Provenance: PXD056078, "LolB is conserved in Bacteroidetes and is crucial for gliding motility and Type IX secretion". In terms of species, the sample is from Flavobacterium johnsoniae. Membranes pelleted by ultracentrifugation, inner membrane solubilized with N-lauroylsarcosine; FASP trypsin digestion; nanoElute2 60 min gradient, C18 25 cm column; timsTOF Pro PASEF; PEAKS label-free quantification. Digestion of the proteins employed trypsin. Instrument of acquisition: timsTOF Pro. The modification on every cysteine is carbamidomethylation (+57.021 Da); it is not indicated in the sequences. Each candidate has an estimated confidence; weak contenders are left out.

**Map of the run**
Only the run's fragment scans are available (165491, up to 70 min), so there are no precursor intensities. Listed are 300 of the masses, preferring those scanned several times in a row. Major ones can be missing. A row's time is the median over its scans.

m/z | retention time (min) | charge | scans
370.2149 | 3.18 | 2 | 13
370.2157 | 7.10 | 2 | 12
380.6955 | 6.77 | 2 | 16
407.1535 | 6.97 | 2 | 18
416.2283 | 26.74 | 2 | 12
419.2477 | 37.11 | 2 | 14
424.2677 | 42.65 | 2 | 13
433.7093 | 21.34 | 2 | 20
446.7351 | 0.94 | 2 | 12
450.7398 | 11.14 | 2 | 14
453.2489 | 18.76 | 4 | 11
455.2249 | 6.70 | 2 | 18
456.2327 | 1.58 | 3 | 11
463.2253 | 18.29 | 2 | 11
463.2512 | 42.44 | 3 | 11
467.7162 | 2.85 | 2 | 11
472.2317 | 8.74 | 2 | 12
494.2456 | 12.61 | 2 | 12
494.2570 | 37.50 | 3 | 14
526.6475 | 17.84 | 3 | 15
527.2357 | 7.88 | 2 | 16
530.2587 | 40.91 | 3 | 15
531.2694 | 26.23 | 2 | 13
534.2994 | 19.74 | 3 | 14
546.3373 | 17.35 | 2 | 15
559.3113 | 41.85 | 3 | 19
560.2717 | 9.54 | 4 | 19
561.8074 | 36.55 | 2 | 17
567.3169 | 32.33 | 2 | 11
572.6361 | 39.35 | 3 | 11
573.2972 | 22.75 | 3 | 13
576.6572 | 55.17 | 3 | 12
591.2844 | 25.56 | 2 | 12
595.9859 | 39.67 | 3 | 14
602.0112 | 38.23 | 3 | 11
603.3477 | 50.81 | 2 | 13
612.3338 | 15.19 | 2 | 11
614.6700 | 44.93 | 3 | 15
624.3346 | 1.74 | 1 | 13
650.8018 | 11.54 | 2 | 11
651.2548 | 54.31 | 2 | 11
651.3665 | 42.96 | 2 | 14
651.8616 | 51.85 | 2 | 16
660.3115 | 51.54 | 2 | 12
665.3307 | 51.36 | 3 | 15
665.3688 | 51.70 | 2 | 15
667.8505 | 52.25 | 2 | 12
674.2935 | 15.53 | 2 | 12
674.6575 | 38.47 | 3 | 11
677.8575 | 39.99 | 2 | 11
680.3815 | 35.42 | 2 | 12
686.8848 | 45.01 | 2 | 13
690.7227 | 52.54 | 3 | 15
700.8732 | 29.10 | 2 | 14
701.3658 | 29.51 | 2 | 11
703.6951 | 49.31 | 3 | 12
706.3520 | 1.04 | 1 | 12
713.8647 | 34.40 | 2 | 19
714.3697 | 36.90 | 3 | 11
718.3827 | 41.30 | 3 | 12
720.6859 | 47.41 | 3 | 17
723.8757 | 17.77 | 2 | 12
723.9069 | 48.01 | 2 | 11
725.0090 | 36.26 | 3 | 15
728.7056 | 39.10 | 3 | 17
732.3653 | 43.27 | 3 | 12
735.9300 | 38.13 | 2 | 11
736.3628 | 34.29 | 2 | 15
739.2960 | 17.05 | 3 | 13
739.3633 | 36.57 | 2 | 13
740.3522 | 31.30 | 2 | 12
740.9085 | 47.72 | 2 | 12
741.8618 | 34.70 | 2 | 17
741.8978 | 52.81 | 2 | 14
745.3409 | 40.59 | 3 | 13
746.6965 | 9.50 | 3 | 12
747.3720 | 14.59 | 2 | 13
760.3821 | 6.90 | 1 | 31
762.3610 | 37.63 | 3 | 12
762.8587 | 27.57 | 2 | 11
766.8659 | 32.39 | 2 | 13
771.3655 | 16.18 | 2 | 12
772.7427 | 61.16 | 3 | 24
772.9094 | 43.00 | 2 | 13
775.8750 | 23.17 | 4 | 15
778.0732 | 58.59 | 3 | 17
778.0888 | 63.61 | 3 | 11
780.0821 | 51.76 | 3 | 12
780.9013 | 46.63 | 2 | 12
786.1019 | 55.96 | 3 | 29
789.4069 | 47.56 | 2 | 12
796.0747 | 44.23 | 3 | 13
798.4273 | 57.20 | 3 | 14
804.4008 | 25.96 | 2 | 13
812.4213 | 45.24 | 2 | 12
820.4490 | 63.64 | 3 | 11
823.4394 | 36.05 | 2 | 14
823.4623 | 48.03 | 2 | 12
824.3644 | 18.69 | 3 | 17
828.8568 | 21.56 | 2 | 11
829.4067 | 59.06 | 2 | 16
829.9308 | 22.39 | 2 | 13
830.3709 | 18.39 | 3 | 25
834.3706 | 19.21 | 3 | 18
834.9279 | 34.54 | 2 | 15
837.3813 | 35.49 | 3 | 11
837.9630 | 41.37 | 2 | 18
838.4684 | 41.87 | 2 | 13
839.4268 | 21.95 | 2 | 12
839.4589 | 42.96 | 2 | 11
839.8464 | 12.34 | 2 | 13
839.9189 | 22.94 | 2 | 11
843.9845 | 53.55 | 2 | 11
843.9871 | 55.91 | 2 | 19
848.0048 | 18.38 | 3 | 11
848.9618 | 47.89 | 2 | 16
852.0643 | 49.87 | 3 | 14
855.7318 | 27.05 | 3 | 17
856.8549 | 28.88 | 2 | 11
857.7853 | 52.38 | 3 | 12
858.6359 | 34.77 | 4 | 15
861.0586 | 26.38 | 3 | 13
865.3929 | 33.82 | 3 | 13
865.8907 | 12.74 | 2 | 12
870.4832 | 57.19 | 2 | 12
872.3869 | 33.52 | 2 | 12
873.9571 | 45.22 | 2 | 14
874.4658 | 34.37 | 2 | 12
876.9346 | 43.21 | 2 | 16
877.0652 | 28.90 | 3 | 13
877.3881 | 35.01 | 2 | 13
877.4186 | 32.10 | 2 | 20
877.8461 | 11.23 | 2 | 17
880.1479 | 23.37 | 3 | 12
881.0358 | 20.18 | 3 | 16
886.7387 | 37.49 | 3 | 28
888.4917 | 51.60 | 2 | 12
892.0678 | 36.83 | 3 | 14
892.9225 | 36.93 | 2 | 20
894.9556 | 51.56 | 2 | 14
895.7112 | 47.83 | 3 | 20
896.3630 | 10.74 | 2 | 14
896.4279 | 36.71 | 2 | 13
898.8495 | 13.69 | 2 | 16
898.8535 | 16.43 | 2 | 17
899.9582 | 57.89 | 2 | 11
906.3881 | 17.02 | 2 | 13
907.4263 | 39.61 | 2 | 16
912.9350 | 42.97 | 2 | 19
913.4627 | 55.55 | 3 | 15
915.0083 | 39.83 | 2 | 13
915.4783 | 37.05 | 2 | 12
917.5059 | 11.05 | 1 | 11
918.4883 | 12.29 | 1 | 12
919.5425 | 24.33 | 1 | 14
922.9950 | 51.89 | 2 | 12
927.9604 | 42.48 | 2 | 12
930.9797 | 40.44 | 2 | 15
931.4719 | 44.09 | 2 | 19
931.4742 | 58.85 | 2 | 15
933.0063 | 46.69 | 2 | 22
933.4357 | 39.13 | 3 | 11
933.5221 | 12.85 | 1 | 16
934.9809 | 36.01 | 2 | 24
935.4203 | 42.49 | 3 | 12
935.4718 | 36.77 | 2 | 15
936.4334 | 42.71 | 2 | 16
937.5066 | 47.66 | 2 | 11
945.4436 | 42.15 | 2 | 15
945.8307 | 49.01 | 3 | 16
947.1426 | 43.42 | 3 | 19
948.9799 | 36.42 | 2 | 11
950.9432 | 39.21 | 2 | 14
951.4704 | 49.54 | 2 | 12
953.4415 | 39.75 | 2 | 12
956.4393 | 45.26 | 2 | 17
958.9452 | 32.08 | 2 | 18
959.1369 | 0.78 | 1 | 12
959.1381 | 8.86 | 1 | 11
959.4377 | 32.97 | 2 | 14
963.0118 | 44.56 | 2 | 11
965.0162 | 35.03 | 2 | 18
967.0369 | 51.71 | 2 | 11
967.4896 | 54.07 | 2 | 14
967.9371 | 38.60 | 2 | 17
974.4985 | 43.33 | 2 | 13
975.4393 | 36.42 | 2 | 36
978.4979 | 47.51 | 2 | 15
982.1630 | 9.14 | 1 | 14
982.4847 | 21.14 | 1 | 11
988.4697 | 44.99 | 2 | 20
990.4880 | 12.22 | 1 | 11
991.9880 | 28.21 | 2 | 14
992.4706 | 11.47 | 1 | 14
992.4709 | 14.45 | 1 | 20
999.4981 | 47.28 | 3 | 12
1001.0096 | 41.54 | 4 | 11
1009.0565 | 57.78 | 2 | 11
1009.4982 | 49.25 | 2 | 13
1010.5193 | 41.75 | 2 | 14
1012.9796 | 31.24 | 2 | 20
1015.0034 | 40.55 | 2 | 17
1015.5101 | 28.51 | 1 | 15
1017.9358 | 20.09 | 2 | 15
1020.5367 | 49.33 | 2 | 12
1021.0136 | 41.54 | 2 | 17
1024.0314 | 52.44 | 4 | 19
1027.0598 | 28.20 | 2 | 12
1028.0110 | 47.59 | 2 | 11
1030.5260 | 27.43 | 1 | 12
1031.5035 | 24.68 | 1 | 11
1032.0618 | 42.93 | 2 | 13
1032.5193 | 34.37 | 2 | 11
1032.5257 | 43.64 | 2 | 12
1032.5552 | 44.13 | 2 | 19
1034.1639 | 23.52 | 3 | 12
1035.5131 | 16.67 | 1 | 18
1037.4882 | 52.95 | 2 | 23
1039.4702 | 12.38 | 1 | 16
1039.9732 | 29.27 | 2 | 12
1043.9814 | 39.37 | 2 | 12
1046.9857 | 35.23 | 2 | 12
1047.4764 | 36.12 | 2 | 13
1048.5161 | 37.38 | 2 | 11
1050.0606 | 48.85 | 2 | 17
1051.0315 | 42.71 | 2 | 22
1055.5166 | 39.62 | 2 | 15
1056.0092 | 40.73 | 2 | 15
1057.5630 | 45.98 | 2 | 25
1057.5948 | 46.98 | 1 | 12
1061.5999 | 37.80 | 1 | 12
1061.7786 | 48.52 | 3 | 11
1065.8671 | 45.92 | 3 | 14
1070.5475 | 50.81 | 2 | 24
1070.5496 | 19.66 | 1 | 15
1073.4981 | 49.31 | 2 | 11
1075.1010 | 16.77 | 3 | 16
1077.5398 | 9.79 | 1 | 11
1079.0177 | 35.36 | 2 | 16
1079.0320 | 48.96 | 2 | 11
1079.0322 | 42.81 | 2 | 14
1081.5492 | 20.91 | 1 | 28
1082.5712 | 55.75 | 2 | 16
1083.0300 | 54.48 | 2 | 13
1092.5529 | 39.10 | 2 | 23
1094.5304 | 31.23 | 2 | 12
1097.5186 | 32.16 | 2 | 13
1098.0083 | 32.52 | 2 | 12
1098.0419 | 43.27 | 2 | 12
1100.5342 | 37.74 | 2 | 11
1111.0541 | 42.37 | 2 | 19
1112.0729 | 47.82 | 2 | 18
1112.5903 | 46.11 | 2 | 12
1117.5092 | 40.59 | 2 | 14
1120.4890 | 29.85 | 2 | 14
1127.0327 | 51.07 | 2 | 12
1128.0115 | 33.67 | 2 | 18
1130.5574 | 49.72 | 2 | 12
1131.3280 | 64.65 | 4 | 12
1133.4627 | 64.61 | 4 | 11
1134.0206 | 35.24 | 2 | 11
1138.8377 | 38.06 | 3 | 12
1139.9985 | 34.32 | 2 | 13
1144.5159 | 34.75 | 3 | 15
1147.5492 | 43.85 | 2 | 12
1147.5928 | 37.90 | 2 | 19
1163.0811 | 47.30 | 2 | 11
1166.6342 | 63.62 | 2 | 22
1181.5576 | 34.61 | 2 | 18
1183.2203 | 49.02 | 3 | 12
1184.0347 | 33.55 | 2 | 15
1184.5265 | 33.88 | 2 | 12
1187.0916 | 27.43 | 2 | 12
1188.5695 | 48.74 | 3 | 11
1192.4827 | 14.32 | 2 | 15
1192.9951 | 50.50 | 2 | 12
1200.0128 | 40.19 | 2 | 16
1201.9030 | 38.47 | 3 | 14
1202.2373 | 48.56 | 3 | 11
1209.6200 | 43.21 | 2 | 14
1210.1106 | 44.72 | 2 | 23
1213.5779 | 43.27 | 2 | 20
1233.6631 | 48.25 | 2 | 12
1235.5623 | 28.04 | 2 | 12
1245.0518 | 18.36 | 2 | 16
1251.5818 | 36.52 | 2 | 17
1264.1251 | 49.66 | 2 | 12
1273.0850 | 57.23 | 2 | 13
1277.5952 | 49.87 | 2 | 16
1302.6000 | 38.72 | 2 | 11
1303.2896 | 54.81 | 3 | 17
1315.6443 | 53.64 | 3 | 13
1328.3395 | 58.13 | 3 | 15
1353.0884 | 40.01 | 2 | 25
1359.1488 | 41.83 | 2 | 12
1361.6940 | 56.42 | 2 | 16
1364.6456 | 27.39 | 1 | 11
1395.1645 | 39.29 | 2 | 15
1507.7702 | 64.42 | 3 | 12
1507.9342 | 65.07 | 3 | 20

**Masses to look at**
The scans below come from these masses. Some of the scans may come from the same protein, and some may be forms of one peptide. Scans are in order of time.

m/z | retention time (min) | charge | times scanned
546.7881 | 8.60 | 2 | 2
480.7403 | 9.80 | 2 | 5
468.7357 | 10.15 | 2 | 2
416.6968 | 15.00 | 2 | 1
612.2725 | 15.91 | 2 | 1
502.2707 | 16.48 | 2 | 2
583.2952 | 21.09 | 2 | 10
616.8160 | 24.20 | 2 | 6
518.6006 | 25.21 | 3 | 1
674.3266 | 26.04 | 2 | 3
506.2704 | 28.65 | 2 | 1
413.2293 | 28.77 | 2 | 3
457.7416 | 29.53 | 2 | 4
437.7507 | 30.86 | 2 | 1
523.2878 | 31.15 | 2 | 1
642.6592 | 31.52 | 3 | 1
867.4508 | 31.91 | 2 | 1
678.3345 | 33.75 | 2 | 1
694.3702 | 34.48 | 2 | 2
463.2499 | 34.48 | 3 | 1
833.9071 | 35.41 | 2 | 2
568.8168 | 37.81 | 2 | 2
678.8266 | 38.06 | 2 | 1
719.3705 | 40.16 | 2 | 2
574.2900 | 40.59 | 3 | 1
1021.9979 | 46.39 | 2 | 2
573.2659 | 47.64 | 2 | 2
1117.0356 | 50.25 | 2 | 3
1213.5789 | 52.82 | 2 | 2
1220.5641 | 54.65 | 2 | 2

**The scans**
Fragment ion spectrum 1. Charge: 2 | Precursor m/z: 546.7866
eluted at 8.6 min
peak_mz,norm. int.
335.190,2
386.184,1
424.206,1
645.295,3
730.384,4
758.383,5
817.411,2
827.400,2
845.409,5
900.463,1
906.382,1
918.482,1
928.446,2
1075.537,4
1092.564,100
Proposed peptide: RNDATSISTK - fairly confident, 90%
Protein: SusC-like TonB-dependent receptor (Fjoh_4671, A5FAV4)
Peak identities:
335.190  y3
386.184  b3
645.295  b6
758.383  b7
845.409  b8
827.400  b8-H2O
928.446  b9-H2O
730.384  a7
817.411  a8
1092.564  parent

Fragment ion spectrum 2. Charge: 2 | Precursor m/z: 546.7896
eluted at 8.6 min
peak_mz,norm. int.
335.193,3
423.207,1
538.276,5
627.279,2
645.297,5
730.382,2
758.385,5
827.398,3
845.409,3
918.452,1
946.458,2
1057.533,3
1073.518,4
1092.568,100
Same precursor as scan 1 and at about the same time. The peaks in common include that scan's b6, b7, b8 and y3.
Proposed peptide: RNDATSISTK - fairly confident, 90%
Protein: SusC-like TonB-dependent receptor (Fjoh_4671, A5FAV4)
Peak identities:
335.193  y3
645.297  b6
758.385  b7
845.409  b8
423.207  b8++
946.458  b9
918.452  y9-H2O
627.279  b6-H2O
827.398  b8-H2O
730.382  a7
538.276  parent-NH3++
1092.568  parent

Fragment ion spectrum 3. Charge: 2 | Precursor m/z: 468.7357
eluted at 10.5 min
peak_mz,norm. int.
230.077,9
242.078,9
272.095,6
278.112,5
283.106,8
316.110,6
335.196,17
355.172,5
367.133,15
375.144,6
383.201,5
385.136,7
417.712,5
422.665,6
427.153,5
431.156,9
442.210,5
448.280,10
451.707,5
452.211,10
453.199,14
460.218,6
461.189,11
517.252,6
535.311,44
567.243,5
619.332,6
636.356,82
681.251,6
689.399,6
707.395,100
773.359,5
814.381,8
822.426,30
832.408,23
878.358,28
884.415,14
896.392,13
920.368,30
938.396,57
Proposed peptide: NDATSISTK - confident, 99%
Protein: SusC-like TonB-dependent receptor (Fjoh_4671, A5FAV4)
Peak identities:
335.196  y3
448.280  y4
535.311  y5
636.356  y6
707.395  y7
822.426  y8
230.077  b2
619.332  y6-NH3
283.106  b3-H2O
385.136  b4-NH3
460.218  parent-NH3++

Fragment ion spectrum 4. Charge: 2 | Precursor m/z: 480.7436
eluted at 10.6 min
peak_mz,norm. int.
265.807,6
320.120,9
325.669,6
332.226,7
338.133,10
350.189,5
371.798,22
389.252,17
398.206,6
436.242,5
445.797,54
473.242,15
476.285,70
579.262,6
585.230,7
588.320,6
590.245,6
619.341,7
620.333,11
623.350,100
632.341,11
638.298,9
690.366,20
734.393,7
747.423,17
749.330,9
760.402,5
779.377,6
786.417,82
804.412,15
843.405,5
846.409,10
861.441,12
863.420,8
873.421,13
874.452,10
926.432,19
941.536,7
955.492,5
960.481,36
Proposed peptide: SSYFSGGKK - confident, 99%
Protein: SusC-like TonB-dependent receptor (Fjoh_4671, A5FAV4)
Peak identities:
332.226  y3
389.252  y4
476.285  y5
623.350  y6
786.417  y7
338.133  b3
320.120  b3-H2O
960.481  parent

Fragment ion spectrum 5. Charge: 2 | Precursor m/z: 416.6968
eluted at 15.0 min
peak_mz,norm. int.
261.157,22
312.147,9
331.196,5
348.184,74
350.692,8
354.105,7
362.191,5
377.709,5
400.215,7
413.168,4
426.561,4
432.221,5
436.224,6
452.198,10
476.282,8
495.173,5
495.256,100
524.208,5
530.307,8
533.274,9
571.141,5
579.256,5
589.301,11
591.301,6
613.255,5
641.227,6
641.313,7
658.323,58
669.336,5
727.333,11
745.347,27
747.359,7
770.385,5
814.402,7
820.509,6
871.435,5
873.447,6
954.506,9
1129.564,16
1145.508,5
Compared with scan 4, this peptide measures about 128.09 Da lighter. Moved by the same mass: scan 4's y4 to 261.157 (y3 here), y5 to 348.184 (y4 here), y6 to 495.256 (y5 here), y7 to 658.323 (y6 here).
Proposed peptide: SSYFSGGK - confident, 99%
Protein: SusC-like TonB-dependent receptor (Fjoh_4671, A5FAV4)
Peak identities:
261.157  y3
348.184  y4
495.256  y5
658.323  y6
745.347  y7
727.333  y7-H2O

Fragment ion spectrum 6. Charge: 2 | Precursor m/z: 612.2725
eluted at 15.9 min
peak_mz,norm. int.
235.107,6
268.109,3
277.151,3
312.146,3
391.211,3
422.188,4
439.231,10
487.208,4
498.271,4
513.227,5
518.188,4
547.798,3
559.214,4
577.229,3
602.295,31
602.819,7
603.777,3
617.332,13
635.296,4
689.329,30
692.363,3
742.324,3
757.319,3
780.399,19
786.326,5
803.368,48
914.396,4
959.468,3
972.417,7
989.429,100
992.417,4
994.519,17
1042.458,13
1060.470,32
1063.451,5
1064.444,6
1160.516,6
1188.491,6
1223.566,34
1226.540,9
Proposed peptide: YAGENSYYTR - confident, 99%
Protein: SusC-like TonB-dependent receptor (Fjoh_4671, A5FAV4)
Peak identities:
439.231  y3
602.295  y4
689.329  y5
803.368  y6
989.429  y8
1060.470  y9
235.107  b2
914.396  y7-H2O
972.417  y8-NH3
1042.458  y9-H2O
518.188  b5-NH3

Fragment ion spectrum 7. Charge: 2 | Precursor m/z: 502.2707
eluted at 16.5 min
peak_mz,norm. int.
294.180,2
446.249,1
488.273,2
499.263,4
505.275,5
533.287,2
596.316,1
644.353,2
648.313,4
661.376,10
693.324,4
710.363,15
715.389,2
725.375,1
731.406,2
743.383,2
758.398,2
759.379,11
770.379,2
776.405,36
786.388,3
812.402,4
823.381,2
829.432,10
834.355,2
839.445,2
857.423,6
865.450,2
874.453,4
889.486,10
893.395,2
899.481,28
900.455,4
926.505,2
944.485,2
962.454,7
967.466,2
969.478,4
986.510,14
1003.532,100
Proposed peptide: NIDRPNFK - confident, 99%
Protein: SusC-like TonB-dependent receptor (Fjoh_4671, A5FAV4)
Peak identities:
294.180  y2
505.275  y4
661.376  y5
776.405  y6
889.486  y7
499.263  b4
596.316  b5
710.363  b6
857.423  b7
644.353  y5-NH3
758.398  y6-H2O
759.379  y6-NH3
693.324  b6-NH3
829.432  a7
1003.532  parent

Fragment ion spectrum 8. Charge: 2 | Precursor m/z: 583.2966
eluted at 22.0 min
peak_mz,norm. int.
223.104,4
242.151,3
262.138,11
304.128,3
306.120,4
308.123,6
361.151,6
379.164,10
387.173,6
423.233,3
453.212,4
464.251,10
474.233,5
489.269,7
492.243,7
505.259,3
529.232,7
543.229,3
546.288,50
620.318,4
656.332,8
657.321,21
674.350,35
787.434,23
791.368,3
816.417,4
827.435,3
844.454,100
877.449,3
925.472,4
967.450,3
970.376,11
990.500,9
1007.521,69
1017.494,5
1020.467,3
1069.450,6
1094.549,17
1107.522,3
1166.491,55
Proposed peptide: ASYGLQGNIDK - confident, 99%
Protein: SusC-like TonB-dependent receptor (Fjoh_4671, A5FAV4)
Peak identities:
262.138  y2
489.269  y4
546.288  y5
674.350  y6
787.434  y7
844.454  y8
1007.521  y9
1094.549  y10
379.164  b4
492.243  b5
791.368  b8
656.332  y6-H2O
657.321  y6-NH3
827.435  y8-NH3
990.500  y9-NH3
304.128  b3-H2O
361.151  b4-H2O
474.233  b5-H2O
464.251  a5
242.151  int(LQ)
308.123  int(SYG)

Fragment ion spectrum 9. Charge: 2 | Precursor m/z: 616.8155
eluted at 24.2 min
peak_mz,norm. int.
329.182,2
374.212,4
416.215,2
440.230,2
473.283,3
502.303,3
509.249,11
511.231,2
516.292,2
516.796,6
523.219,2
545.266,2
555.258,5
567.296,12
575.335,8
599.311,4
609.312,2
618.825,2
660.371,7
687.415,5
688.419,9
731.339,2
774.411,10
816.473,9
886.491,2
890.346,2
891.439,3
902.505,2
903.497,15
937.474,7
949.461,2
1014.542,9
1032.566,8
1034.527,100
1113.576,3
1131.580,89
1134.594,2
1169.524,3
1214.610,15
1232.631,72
Proposed peptide: TPPYNGTLVDR - confident, 99%
Protein: SusC-like TonB-dependent receptor (Fjoh_4671, A5FAV4)
Peak identities:
502.303  y4
660.371  y6
774.411  y7
937.474  y8
1034.527  y9
1131.580  y10
731.339  b7
509.249  y9-NH3++
1113.576  y10-H2O
555.258  b5-H2O
1232.631  parent
Further peaks fit a co-eluting peptide: SLQSQITVAQR, 2+, precursor 615.84. Ions: b3 329.182, y3 374.212, b4 416.215, y4 473.283, y6 687.415, y8 902.505

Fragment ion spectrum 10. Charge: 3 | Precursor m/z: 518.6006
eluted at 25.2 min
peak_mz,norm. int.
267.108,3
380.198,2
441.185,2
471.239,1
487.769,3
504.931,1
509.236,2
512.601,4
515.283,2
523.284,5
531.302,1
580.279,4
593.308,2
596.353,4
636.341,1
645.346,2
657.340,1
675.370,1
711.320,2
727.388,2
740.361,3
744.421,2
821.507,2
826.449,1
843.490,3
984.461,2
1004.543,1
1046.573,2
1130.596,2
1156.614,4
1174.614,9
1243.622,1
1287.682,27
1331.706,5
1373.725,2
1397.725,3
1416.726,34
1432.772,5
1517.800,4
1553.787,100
Proposed peptide: HEIEAMVGNELRR - confident, 99%
Protein: SusC-like TonB-dependent receptor (Fjoh_4671, A5FAV4)
Peak identities:
744.421  y6
843.490  y7
487.769  y8++
523.284  y9++
1174.614  y10
1287.682  y11
1416.726  y12
267.108  b2
380.198  b3
509.236  b4
580.279  b5
711.320  b6
727.388  y6-NH3
826.449  y7-NH3
1156.614  y10-H2O
512.601  parent-H2O+++

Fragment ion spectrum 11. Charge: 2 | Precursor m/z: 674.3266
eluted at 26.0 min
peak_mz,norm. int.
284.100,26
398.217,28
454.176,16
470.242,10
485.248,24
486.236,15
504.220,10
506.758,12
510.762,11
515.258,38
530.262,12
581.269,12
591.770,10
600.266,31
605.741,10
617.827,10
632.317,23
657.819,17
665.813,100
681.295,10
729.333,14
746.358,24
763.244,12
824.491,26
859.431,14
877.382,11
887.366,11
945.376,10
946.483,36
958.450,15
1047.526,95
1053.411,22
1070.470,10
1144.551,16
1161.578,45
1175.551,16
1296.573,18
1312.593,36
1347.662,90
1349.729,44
Proposed peptide: WNTSINFSHNK - confident, 99%
Protein: SusC-like TonB-dependent receptor (Fjoh_4671, A5FAV4)
Peak identities:
398.217  y3
485.248  y4
632.317  y5
746.358  y6
859.431  y7
946.483  y8
1047.526  y9
1161.578  y10
729.333  y6-NH3
515.258  y9-H2O++
1144.551  y10-NH3
284.100  b2-NH3
1070.470  b9-NH3
665.813  parent-NH3++

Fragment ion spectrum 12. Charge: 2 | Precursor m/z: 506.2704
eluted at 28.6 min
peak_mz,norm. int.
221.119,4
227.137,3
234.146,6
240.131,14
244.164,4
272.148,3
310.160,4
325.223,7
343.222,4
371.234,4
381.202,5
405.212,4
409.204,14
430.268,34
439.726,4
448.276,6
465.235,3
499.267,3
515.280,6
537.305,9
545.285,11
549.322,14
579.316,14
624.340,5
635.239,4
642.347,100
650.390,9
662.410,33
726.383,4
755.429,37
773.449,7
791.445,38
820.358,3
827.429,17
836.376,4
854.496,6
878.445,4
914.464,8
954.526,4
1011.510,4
Proposed peptide: GYEITLSTK - confident, 99%
Protein: SusC-like TonB-dependent receptor (Fjoh_4671, A5FAV4)
Peak identities:
448.276  y4
549.322  y5
662.410  y6
791.445  y7
954.526  y8
430.268  y4-H2O
773.449  y7-H2O

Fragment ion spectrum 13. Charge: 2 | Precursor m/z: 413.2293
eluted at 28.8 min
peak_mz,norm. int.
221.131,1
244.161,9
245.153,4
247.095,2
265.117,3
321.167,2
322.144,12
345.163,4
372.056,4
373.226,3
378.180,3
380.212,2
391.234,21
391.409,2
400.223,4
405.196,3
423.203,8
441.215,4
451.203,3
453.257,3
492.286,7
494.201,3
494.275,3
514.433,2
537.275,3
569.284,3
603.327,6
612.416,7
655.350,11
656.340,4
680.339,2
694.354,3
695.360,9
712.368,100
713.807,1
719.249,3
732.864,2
Proposed peptide: LGYTFPK - confident, 99%
Protein: SusC-like TonB-dependent receptor (Fjoh_4671, A5FAV4)
Peak identities:
244.161  y2
391.234  y3
492.286  y4
655.350  y5
712.368  y6
373.226  y3-H2O
694.354  y6-H2O
265.117  int(YT)

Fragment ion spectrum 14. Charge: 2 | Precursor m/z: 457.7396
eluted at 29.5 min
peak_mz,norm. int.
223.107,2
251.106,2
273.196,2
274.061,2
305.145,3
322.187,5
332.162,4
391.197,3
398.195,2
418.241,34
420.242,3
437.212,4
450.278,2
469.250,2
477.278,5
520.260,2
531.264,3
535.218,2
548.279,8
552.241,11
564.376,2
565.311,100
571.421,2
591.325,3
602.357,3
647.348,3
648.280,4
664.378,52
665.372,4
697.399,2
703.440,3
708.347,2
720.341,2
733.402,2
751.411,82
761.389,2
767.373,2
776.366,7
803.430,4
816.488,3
Proposed peptide: YSVFGSVR - confident, 99%
Protein: SusC-like TonB-dependent receptor (Fjoh_4671, A5FAV4)
Peak identities:
418.241  y4
565.311  y5
664.378  y6
751.411  y7
251.106  b2
548.279  y5-NH3
647.348  y6-NH3
733.402  y7-H2O
332.162  b3-H2O
223.107  a2
391.197  int(SVFG)

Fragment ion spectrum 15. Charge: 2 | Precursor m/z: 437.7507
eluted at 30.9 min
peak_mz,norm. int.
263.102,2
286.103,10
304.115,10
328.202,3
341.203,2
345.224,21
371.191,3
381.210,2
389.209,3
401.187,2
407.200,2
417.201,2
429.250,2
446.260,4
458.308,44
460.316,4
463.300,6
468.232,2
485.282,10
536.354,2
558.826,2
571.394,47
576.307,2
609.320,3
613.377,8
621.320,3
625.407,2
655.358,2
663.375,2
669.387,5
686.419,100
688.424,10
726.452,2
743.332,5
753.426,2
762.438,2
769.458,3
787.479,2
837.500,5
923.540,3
Proposed peptide: STDLIGLR - confident, 99%
Protein: SusC-like TonB-dependent receptor (Fjoh_4671, A5FAV4)
Peak identities:
345.224  y3
458.308  y4
571.394  y5
686.419  y6
787.479  y7
304.115  b3
417.201  b4
328.202  y3-NH3
669.387  y6-NH3
769.458  y7-H2O
286.103  b3-H2O

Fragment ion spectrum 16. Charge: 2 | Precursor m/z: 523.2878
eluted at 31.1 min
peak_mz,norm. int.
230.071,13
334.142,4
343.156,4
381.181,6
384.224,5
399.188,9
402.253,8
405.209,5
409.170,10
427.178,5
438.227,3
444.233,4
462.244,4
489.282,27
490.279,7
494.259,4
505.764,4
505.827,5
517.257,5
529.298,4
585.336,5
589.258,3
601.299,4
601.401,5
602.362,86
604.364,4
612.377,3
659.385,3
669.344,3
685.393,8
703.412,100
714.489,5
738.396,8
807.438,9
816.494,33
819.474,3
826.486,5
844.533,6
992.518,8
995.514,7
Proposed peptide: DNLTLSNLR - confident, 99%
Protein: SusC-like TonB-dependent receptor (Fjoh_4671, A5FAV4)
Peak identities:
402.253  y3
489.282  y4
602.362  y5
703.412  y6
816.494  y7
343.156  b3
585.336  y5-NH3
685.393  y6-H2O
427.178  b4-NH3

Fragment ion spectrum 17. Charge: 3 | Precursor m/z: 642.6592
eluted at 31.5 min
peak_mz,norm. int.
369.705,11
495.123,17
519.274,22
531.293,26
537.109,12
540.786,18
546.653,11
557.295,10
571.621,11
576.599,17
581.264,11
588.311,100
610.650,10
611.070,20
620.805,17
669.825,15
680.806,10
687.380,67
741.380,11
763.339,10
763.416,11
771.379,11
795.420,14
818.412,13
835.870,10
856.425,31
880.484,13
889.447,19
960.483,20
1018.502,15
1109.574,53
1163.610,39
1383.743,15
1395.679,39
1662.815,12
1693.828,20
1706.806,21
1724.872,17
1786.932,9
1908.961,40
Proposed peptide: TLGEKHEIEAMVGNELR - fairly confident, 90%
Protein: SusC-like TonB-dependent receptor (Fjoh_4671, A5FAV4)
Peak identities:
531.293  y4
588.311  y5
687.380  y6
818.412  y7
889.447  y8
1018.502  y9
856.425  y15++
519.274  b9++
1395.679  b13
557.295  y10-H2O++
1693.828  y15-H2O

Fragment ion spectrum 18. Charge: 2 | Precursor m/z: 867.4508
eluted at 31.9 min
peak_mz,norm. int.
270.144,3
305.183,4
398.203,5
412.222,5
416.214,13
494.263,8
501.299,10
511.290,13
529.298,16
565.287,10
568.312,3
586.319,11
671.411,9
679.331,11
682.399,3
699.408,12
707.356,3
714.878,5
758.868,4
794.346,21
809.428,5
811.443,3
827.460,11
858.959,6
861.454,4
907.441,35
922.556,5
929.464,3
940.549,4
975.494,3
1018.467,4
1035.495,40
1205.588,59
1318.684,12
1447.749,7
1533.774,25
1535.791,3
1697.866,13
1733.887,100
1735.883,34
Proposed peptide: VTSQLGLQLDNTSTEK - confident, 99%
Protein: SusC-like TonB-dependent receptor (Fjoh_4671, A5FAV4)
Peak identities:
565.287  y5
679.331  y6
794.346  y7
907.441  y8
1035.495  y9
1205.588  y11
1318.684  y12
1533.774  y14
416.214  b4
529.298  b5
586.319  b6
699.408  b7
827.460  b8
940.549  b9
1018.467  y9-NH3
714.878  y13-H2O++
758.868  y14-NH3++
270.144  b3-H2O
398.203  b4-H2O
511.290  b5-H2O
568.312  b6-H2O
671.411  a7
1733.887  parent

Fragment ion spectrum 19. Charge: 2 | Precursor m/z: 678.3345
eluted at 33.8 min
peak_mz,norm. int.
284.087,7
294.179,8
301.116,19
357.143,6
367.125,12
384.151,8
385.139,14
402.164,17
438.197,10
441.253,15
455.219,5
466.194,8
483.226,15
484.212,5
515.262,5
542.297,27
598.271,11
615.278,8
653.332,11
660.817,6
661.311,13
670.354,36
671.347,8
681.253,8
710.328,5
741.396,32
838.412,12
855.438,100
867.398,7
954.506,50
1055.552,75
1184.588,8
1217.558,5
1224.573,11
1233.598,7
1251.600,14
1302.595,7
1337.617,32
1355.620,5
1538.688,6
Proposed peptide: NGETVNAQTFFK - confident, 99%
Protein: SusC-like TonB-dependent receptor (Fjoh_4671, A5FAV4)
Peak identities:
294.179  y2
441.253  y3
542.297  y4
670.354  y5
741.396  y6
855.438  y7
954.506  y8
1055.552  y9
1184.588  y10
301.116  b3
402.164  b4
615.278  b6
653.332  y5-NH3
838.412  y7-NH3
1224.573  y11-NH3
284.087  b3-NH3
384.151  b4-H2O
385.139  b4-NH3
483.226  b5-H2O
484.212  b5-NH3

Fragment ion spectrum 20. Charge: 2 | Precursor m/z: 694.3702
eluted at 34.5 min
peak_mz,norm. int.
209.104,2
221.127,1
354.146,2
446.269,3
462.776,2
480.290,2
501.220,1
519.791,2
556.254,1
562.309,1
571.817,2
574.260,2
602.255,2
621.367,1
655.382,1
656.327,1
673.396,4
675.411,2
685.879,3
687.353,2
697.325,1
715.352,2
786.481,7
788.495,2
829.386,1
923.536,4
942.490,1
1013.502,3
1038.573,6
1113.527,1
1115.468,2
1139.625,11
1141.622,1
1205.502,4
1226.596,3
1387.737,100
Proposed peptide: TFTDHINIASIR - confident, 99%
Protein: SusC-like TonB-dependent receptor (Fjoh_4671, A5FAV4)
Peak identities:
446.269  y4
673.396  y6
786.481  y7
923.536  y8
1038.573  y9
519.791  y9++
1139.625  y10
602.255  b5
715.352  b6
829.386  b7
1013.502  b9
655.382  y6-H2O
697.325  b6-H2O
221.127  a2
574.260  a5
1387.737  parent

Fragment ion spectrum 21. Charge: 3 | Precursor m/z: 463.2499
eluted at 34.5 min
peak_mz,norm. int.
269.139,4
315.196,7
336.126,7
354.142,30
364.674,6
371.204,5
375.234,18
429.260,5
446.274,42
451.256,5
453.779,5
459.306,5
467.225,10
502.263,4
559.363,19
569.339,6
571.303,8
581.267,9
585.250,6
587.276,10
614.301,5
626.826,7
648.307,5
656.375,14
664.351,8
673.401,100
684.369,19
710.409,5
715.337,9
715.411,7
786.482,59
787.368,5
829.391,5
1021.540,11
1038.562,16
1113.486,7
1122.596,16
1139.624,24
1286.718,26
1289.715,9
The same neutral mass as scan 20, in a different charge state and at about the same time. The peaks in common include that scan's b6, b7, y4, y6, y7, y9 and y10.
Proposed peptide: TFTDHINIASIR - confident, 99%
Protein: SusC-like TonB-dependent receptor (Fjoh_4671, A5FAV4)
Peak identities:
375.234  y3
446.274  y4
559.363  y5
673.401  y6
786.482  y7
1038.562  y9
1139.624  y10
715.337  b6
829.391  b7
656.375  y6-NH3
1021.540  y9-NH3
1122.596  y10-NH3
354.142  int(TDH)
467.225  int(TDHI)

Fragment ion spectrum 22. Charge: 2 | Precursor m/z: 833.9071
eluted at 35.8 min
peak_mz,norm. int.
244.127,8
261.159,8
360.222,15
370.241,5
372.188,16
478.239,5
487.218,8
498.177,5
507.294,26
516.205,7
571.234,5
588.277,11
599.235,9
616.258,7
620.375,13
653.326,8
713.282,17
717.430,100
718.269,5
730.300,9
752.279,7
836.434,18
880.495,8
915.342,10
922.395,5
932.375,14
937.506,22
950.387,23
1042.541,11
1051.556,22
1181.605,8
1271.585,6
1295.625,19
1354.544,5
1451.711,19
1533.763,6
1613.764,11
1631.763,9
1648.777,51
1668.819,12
Proposed peptide: TNGVDENGYPLFVNK - confident, 99%
Protein: SusC-like TonB-dependent receptor (Fjoh_4671, A5FAV4)
Peak identities:
261.159  y2
360.222  y3
507.294  y4
620.375  y5
717.430  y6
880.495  y7
937.506  y8
1051.556  y9
1295.625  y11
1451.711  y13
372.188  b4
487.218  b5
616.258  b6
730.300  b7
950.387  b9
244.127  y2-NH3
599.235  b6-NH3
713.282  b7-NH3
932.375  b9-H2O
922.395  a9

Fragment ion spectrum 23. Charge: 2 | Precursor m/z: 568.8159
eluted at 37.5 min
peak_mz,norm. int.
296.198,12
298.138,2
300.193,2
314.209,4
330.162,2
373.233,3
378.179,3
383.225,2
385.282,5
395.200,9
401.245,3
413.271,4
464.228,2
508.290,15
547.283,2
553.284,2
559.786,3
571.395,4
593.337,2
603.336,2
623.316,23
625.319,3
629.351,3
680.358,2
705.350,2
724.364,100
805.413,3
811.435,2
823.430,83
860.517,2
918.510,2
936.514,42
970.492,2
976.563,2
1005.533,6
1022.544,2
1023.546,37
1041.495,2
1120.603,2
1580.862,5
Proposed peptide: ISIVTDIYGR - confident, 99%
Protein: SusC-like TonB-dependent receptor (Fjoh_4671, A5FAV4)
Peak identities:
395.200  y3
508.290  y4
623.316  y5
724.364  y6
823.430  y7
936.514  y8
1023.546  y9
314.209  b3
413.271  b4
629.351  b6
378.179  y3-NH3
805.413  y7-H2O
918.510  y8-H2O
1005.533  y9-H2O
296.198  b3-H2O
385.282  a4
300.193  int(SIV)

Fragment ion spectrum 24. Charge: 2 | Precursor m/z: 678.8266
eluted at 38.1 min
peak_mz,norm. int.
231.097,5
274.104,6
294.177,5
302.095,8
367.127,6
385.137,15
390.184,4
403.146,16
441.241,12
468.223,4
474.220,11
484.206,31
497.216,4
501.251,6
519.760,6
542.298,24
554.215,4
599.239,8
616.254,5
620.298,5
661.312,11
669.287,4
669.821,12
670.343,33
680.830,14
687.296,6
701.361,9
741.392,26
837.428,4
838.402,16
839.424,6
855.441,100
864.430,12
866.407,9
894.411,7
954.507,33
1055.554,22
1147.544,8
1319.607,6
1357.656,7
Relative to scan 19, this peptide measures about 0.98 Da heavier. Recurring here: scan 19's y2, y4, y5, y6, y7, y8 and y9. Shifted by that mass: that scan's b3 to 302.095, b4 to 403.146, b6 to 616.254.
Proposed peptide: N(+0.98)GETVNAQTFFK - confident, 98%
Protein: SusC-like TonB-dependent receptor (Fjoh_4671, A5FAV4)
Peak identities:
294.177  y2
441.241  y3
542.298  y4
670.343  y5
741.392  y6
855.441  y7
954.507  y8
1055.554  y9
302.095  b3
403.146  b4
616.254  b6
687.296  b7
837.428  y7-H2O
838.402  y7-NH3
519.760  y9-NH3++
385.137  b4-H2O
484.206  b5-H2O
599.239  b6-NH3
669.287  b7-H2O
274.104  a3
669.821  parent-H2O++
231.097  int(ET)

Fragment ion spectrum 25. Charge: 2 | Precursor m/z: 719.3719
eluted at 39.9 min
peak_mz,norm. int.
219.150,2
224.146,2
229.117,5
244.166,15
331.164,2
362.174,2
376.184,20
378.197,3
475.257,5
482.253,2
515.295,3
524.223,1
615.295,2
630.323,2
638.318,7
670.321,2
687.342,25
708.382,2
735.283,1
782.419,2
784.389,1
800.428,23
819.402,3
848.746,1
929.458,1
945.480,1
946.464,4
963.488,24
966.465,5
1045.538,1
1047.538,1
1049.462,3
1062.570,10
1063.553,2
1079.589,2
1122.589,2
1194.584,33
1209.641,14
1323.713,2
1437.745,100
Proposed peptide: DLFVYLGDRDPK - confident, 99%
Protein: SusC-like TonB-dependent receptor (Fjoh_4671, A5FAV4)
Peak identities:
244.166  y2
515.295  y4
630.323  y5
687.342  y6
800.428  y7
963.488  y8
482.253  y8++
1062.570  y9
1209.641  y10
229.117  b2
376.184  b3
475.257  b4
638.318  b5
1194.584  b10
670.321  y6-NH3
782.419  y7-H2O
945.480  y8-H2O
946.464  y8-NH3
1045.538  y9-NH3
1437.745  parent

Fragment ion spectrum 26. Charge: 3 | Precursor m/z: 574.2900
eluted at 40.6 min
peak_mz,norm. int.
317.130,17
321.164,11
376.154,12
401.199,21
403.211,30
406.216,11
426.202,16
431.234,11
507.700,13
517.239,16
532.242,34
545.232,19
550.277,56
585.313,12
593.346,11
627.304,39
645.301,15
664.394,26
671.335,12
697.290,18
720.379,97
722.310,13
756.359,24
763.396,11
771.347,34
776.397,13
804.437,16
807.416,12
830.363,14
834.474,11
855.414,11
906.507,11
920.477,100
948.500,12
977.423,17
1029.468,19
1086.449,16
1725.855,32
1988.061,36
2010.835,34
Proposed peptide: TTNTNIGADIGLFNNR - fairly confident, 90%
Protein: SusC-like TonB-dependent receptor (Fjoh_4671, A5FAV4)
Peak identities:
403.211  y3
550.277  y4
720.379  y6
948.500  y8
532.242  b5
627.304  b6-H2O
756.359  b8-NH3

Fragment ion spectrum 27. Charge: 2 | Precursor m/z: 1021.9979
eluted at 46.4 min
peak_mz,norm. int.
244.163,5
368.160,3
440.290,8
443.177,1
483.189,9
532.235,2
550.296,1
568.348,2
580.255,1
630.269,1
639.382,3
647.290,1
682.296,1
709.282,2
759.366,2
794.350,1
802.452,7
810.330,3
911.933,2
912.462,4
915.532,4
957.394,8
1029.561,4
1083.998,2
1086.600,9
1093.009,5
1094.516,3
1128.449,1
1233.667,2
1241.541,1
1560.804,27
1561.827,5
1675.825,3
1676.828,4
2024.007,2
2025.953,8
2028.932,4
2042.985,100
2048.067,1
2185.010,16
Proposed peptide: GYFDPETFGNIYAQPVPK - confident, 99%
Protein: SusC-like TonB-dependent receptor (Fjoh_4671, A5FAV4)
Peak identities:
244.163  y2
440.290  y4
568.348  y5
639.382  y6
802.452  y7
915.532  y8
1029.561  y9
1086.600  y10
1233.667  y11
1560.804  y14
1675.825  y15
368.160  b3
483.189  b4
709.282  b6
810.330  b7
957.394  b8
1128.449  b10
1241.541  b11
2042.985  parent
443.177  int(DPET)
1676.828  y15 isotope

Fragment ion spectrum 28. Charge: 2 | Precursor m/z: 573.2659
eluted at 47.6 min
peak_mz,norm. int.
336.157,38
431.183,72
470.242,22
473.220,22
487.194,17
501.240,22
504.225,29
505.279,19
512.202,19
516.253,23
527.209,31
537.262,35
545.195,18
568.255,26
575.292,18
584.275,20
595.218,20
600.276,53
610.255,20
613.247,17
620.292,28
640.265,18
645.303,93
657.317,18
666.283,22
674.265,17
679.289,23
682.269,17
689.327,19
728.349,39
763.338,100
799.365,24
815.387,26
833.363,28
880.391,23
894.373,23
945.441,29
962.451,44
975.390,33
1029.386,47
Proposed peptide: SFTLGCNVTF - fairly confident, 90%
Protein: SusC-like TonB-dependent receptor (Fjoh_4671, A5FAV4)
Peak identities:
640.265  y5
336.157  b3
666.283  b6
679.289  y6-H2O
962.451  b9-H2O

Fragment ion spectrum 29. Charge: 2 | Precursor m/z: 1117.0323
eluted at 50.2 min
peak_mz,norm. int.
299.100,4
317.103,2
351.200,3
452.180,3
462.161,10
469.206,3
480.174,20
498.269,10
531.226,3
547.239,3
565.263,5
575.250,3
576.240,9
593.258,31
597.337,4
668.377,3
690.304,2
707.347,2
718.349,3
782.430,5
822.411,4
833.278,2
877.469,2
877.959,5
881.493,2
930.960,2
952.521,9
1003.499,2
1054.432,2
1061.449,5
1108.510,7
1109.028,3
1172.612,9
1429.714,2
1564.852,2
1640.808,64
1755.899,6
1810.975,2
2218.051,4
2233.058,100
Proposed peptide: DNSYLPNQEGYAVNAVFGFK - confident, 99%
Protein: SusC-like TonB-dependent receptor (Fjoh_4671, A5FAV4)
Peak identities:
351.200  y3
498.269  y4
597.337  y5
668.377  y6
782.430  y7
881.493  y8
952.521  y9
1172.612  y11
1429.714  y13
1640.808  y15
317.103  b3
480.174  b4
593.258  b5
690.304  b6
1061.449  b9
299.100  b3-H2O
462.161  b4-H2O
575.250  b5-H2O
576.240  b5-NH3
452.180  a4
565.263  a5
1108.510  parent-NH3++
2233.058  parent
469.206  int(PNQE)

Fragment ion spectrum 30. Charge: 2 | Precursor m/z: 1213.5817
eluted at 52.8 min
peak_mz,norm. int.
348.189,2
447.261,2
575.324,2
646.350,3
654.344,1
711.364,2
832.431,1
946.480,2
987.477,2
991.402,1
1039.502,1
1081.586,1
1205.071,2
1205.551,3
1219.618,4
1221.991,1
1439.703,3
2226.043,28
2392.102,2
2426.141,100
Proposed peptide: SLPLENGFEFTNMNWAQVSNK - confident, 99%
Protein: SusC-like TonB-dependent receptor (Fjoh_4671, A5FAV4)
Peak identities:
348.189  y3
447.261  y4
575.324  y5
646.350  y6
832.431  y7
946.480  y8
2226.043  y19
654.344  b6
711.364  b7
987.477  b9
1205.071  parent-NH3++
2426.141  parent

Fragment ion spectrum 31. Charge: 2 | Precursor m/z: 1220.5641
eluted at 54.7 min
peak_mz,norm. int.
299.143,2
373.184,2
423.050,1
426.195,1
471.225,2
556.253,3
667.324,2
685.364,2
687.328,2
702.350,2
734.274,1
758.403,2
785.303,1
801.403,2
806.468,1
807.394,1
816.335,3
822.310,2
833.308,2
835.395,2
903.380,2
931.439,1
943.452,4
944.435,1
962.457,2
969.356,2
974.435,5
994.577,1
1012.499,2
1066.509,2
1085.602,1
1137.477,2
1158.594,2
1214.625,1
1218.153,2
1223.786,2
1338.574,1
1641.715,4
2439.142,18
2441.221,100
Proposed peptide: NQVETLNYLDIYASEMSYMR - fairly confident, 90%
Protein: SusC-like TonB-dependent receptor (Fjoh_4671, A5FAV4)
Peak identities:
556.253  y4
816.335  y6
903.380  y7
1137.477  y9
1641.715  y13
471.225  b4
685.364  b6
962.457  b8
944.435  b8-H2O

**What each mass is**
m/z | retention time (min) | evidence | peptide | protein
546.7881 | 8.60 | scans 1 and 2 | RNDATSISTK | SusC-like TonB-dependent receptor (A5FAV4)
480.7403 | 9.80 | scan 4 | SSYFSGGKK | SusC-like TonB-dependent receptor (A5FAV4)
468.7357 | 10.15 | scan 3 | NDATSISTK | SusC-like TonB-dependent receptor (A5FAV4)
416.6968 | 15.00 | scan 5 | SSYFSGGK | SusC-like TonB-dependent receptor (A5FAV4)
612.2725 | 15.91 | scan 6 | YAGENSYYTR | SusC-like TonB-dependent receptor (A5FAV4)
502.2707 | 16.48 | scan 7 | NIDRPNFK | SusC-like TonB-dependent receptor (A5FAV4)
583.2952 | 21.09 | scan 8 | ASYGLQGNIDK | SusC-like TonB-dependent receptor (A5FAV4)
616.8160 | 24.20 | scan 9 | TPPYNGTLVDR | SusC-like TonB-dependent receptor (A5FAV4)
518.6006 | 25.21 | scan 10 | HEIEAMVGNELRR | SusC-like TonB-dependent receptor (A5FAV4)
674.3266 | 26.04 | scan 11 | WNTSINFSHNK | SusC-like TonB-dependent receptor (A5FAV4)
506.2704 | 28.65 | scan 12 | GYEITLSTK | SusC-like TonB-dependent receptor (A5FAV4)
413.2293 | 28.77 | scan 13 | LGYTFPK | SusC-like TonB-dependent receptor (A5FAV4)
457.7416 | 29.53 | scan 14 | YSVFGSVR | SusC-like TonB-dependent receptor (A5FAV4)
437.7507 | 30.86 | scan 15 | STDLIGLR | SusC-like TonB-dependent receptor (A5FAV4)
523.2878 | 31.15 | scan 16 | DNLTLSNLR | SusC-like TonB-dependent receptor (A5FAV4)
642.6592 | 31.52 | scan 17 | TLGEKHEIEAMVGNELR | SusC-like TonB-dependent receptor (A5FAV4)
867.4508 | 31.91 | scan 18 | VTSQLGLQLDNTSTEK | SusC-like TonB-dependent receptor (A5FAV4)
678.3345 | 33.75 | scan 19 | NGETVNAQTFFK | SusC-like TonB-dependent receptor (A5FAV4)
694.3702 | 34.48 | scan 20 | TFTDHINIASIR | SusC-like TonB-dependent receptor (A5FAV4)
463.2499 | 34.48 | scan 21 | TFTDHINIASIR | SusC-like TonB-dependent receptor (A5FAV4)
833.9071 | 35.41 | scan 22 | TNGVDENGYPLFVNK | SusC-like TonB-dependent receptor (A5FAV4)
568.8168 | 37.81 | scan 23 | ISIVTDIYGR | SusC-like TonB-dependent receptor (A5FAV4)
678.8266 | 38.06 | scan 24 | N(+0.98)GETVNAQTFFK | SusC-like TonB-dependent receptor (A5FAV4)
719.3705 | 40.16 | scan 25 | DLFVYLGDRDPK | SusC-like TonB-dependent receptor (A5FAV4)
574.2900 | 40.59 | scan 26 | TTNTNIGADIGLFNNR | SusC-like TonB-dependent receptor (A5FAV4)
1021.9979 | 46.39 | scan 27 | GYFDPETFGNIYAQPVPK | SusC-like TonB-dependent receptor (A5FAV4)
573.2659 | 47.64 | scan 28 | SFTLGCNVTF | SusC-like TonB-dependent receptor (A5FAV4)
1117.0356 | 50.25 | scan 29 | DNSYLPNQEGYAVNAVFGFK | SusC-like TonB-dependent receptor (A5FAV4)
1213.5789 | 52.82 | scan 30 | SLPLENGFEFTNMNWAQVSNK | SusC-like TonB-dependent receptor (A5FAV4)
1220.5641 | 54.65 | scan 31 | NQVETLNYLDIYASEMSYMR | SusC-like TonB-dependent receptor (A5FAV4)

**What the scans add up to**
- Scans 1, 2, 3, 4, 5, 6, 7, 8, 9, 10, 11, 12, 13, 14, 15, 16, 17, 18, 19, 20, 21, 22, 23, 24, 25, 26, 27, 28, 29, 30 and 31: 28 peptides of SusC-like TonB-dependent receptor (Fjoh_4671, A5FAV4). These scans cover residues 513-538, 544-552, 582-608, 662-669, 704-712, 715-725, 764-789, 791-847, 857-903, 927-938, 969-979, 1024-1043, 1049-1067 and 1084-1111 of its 1111 residues.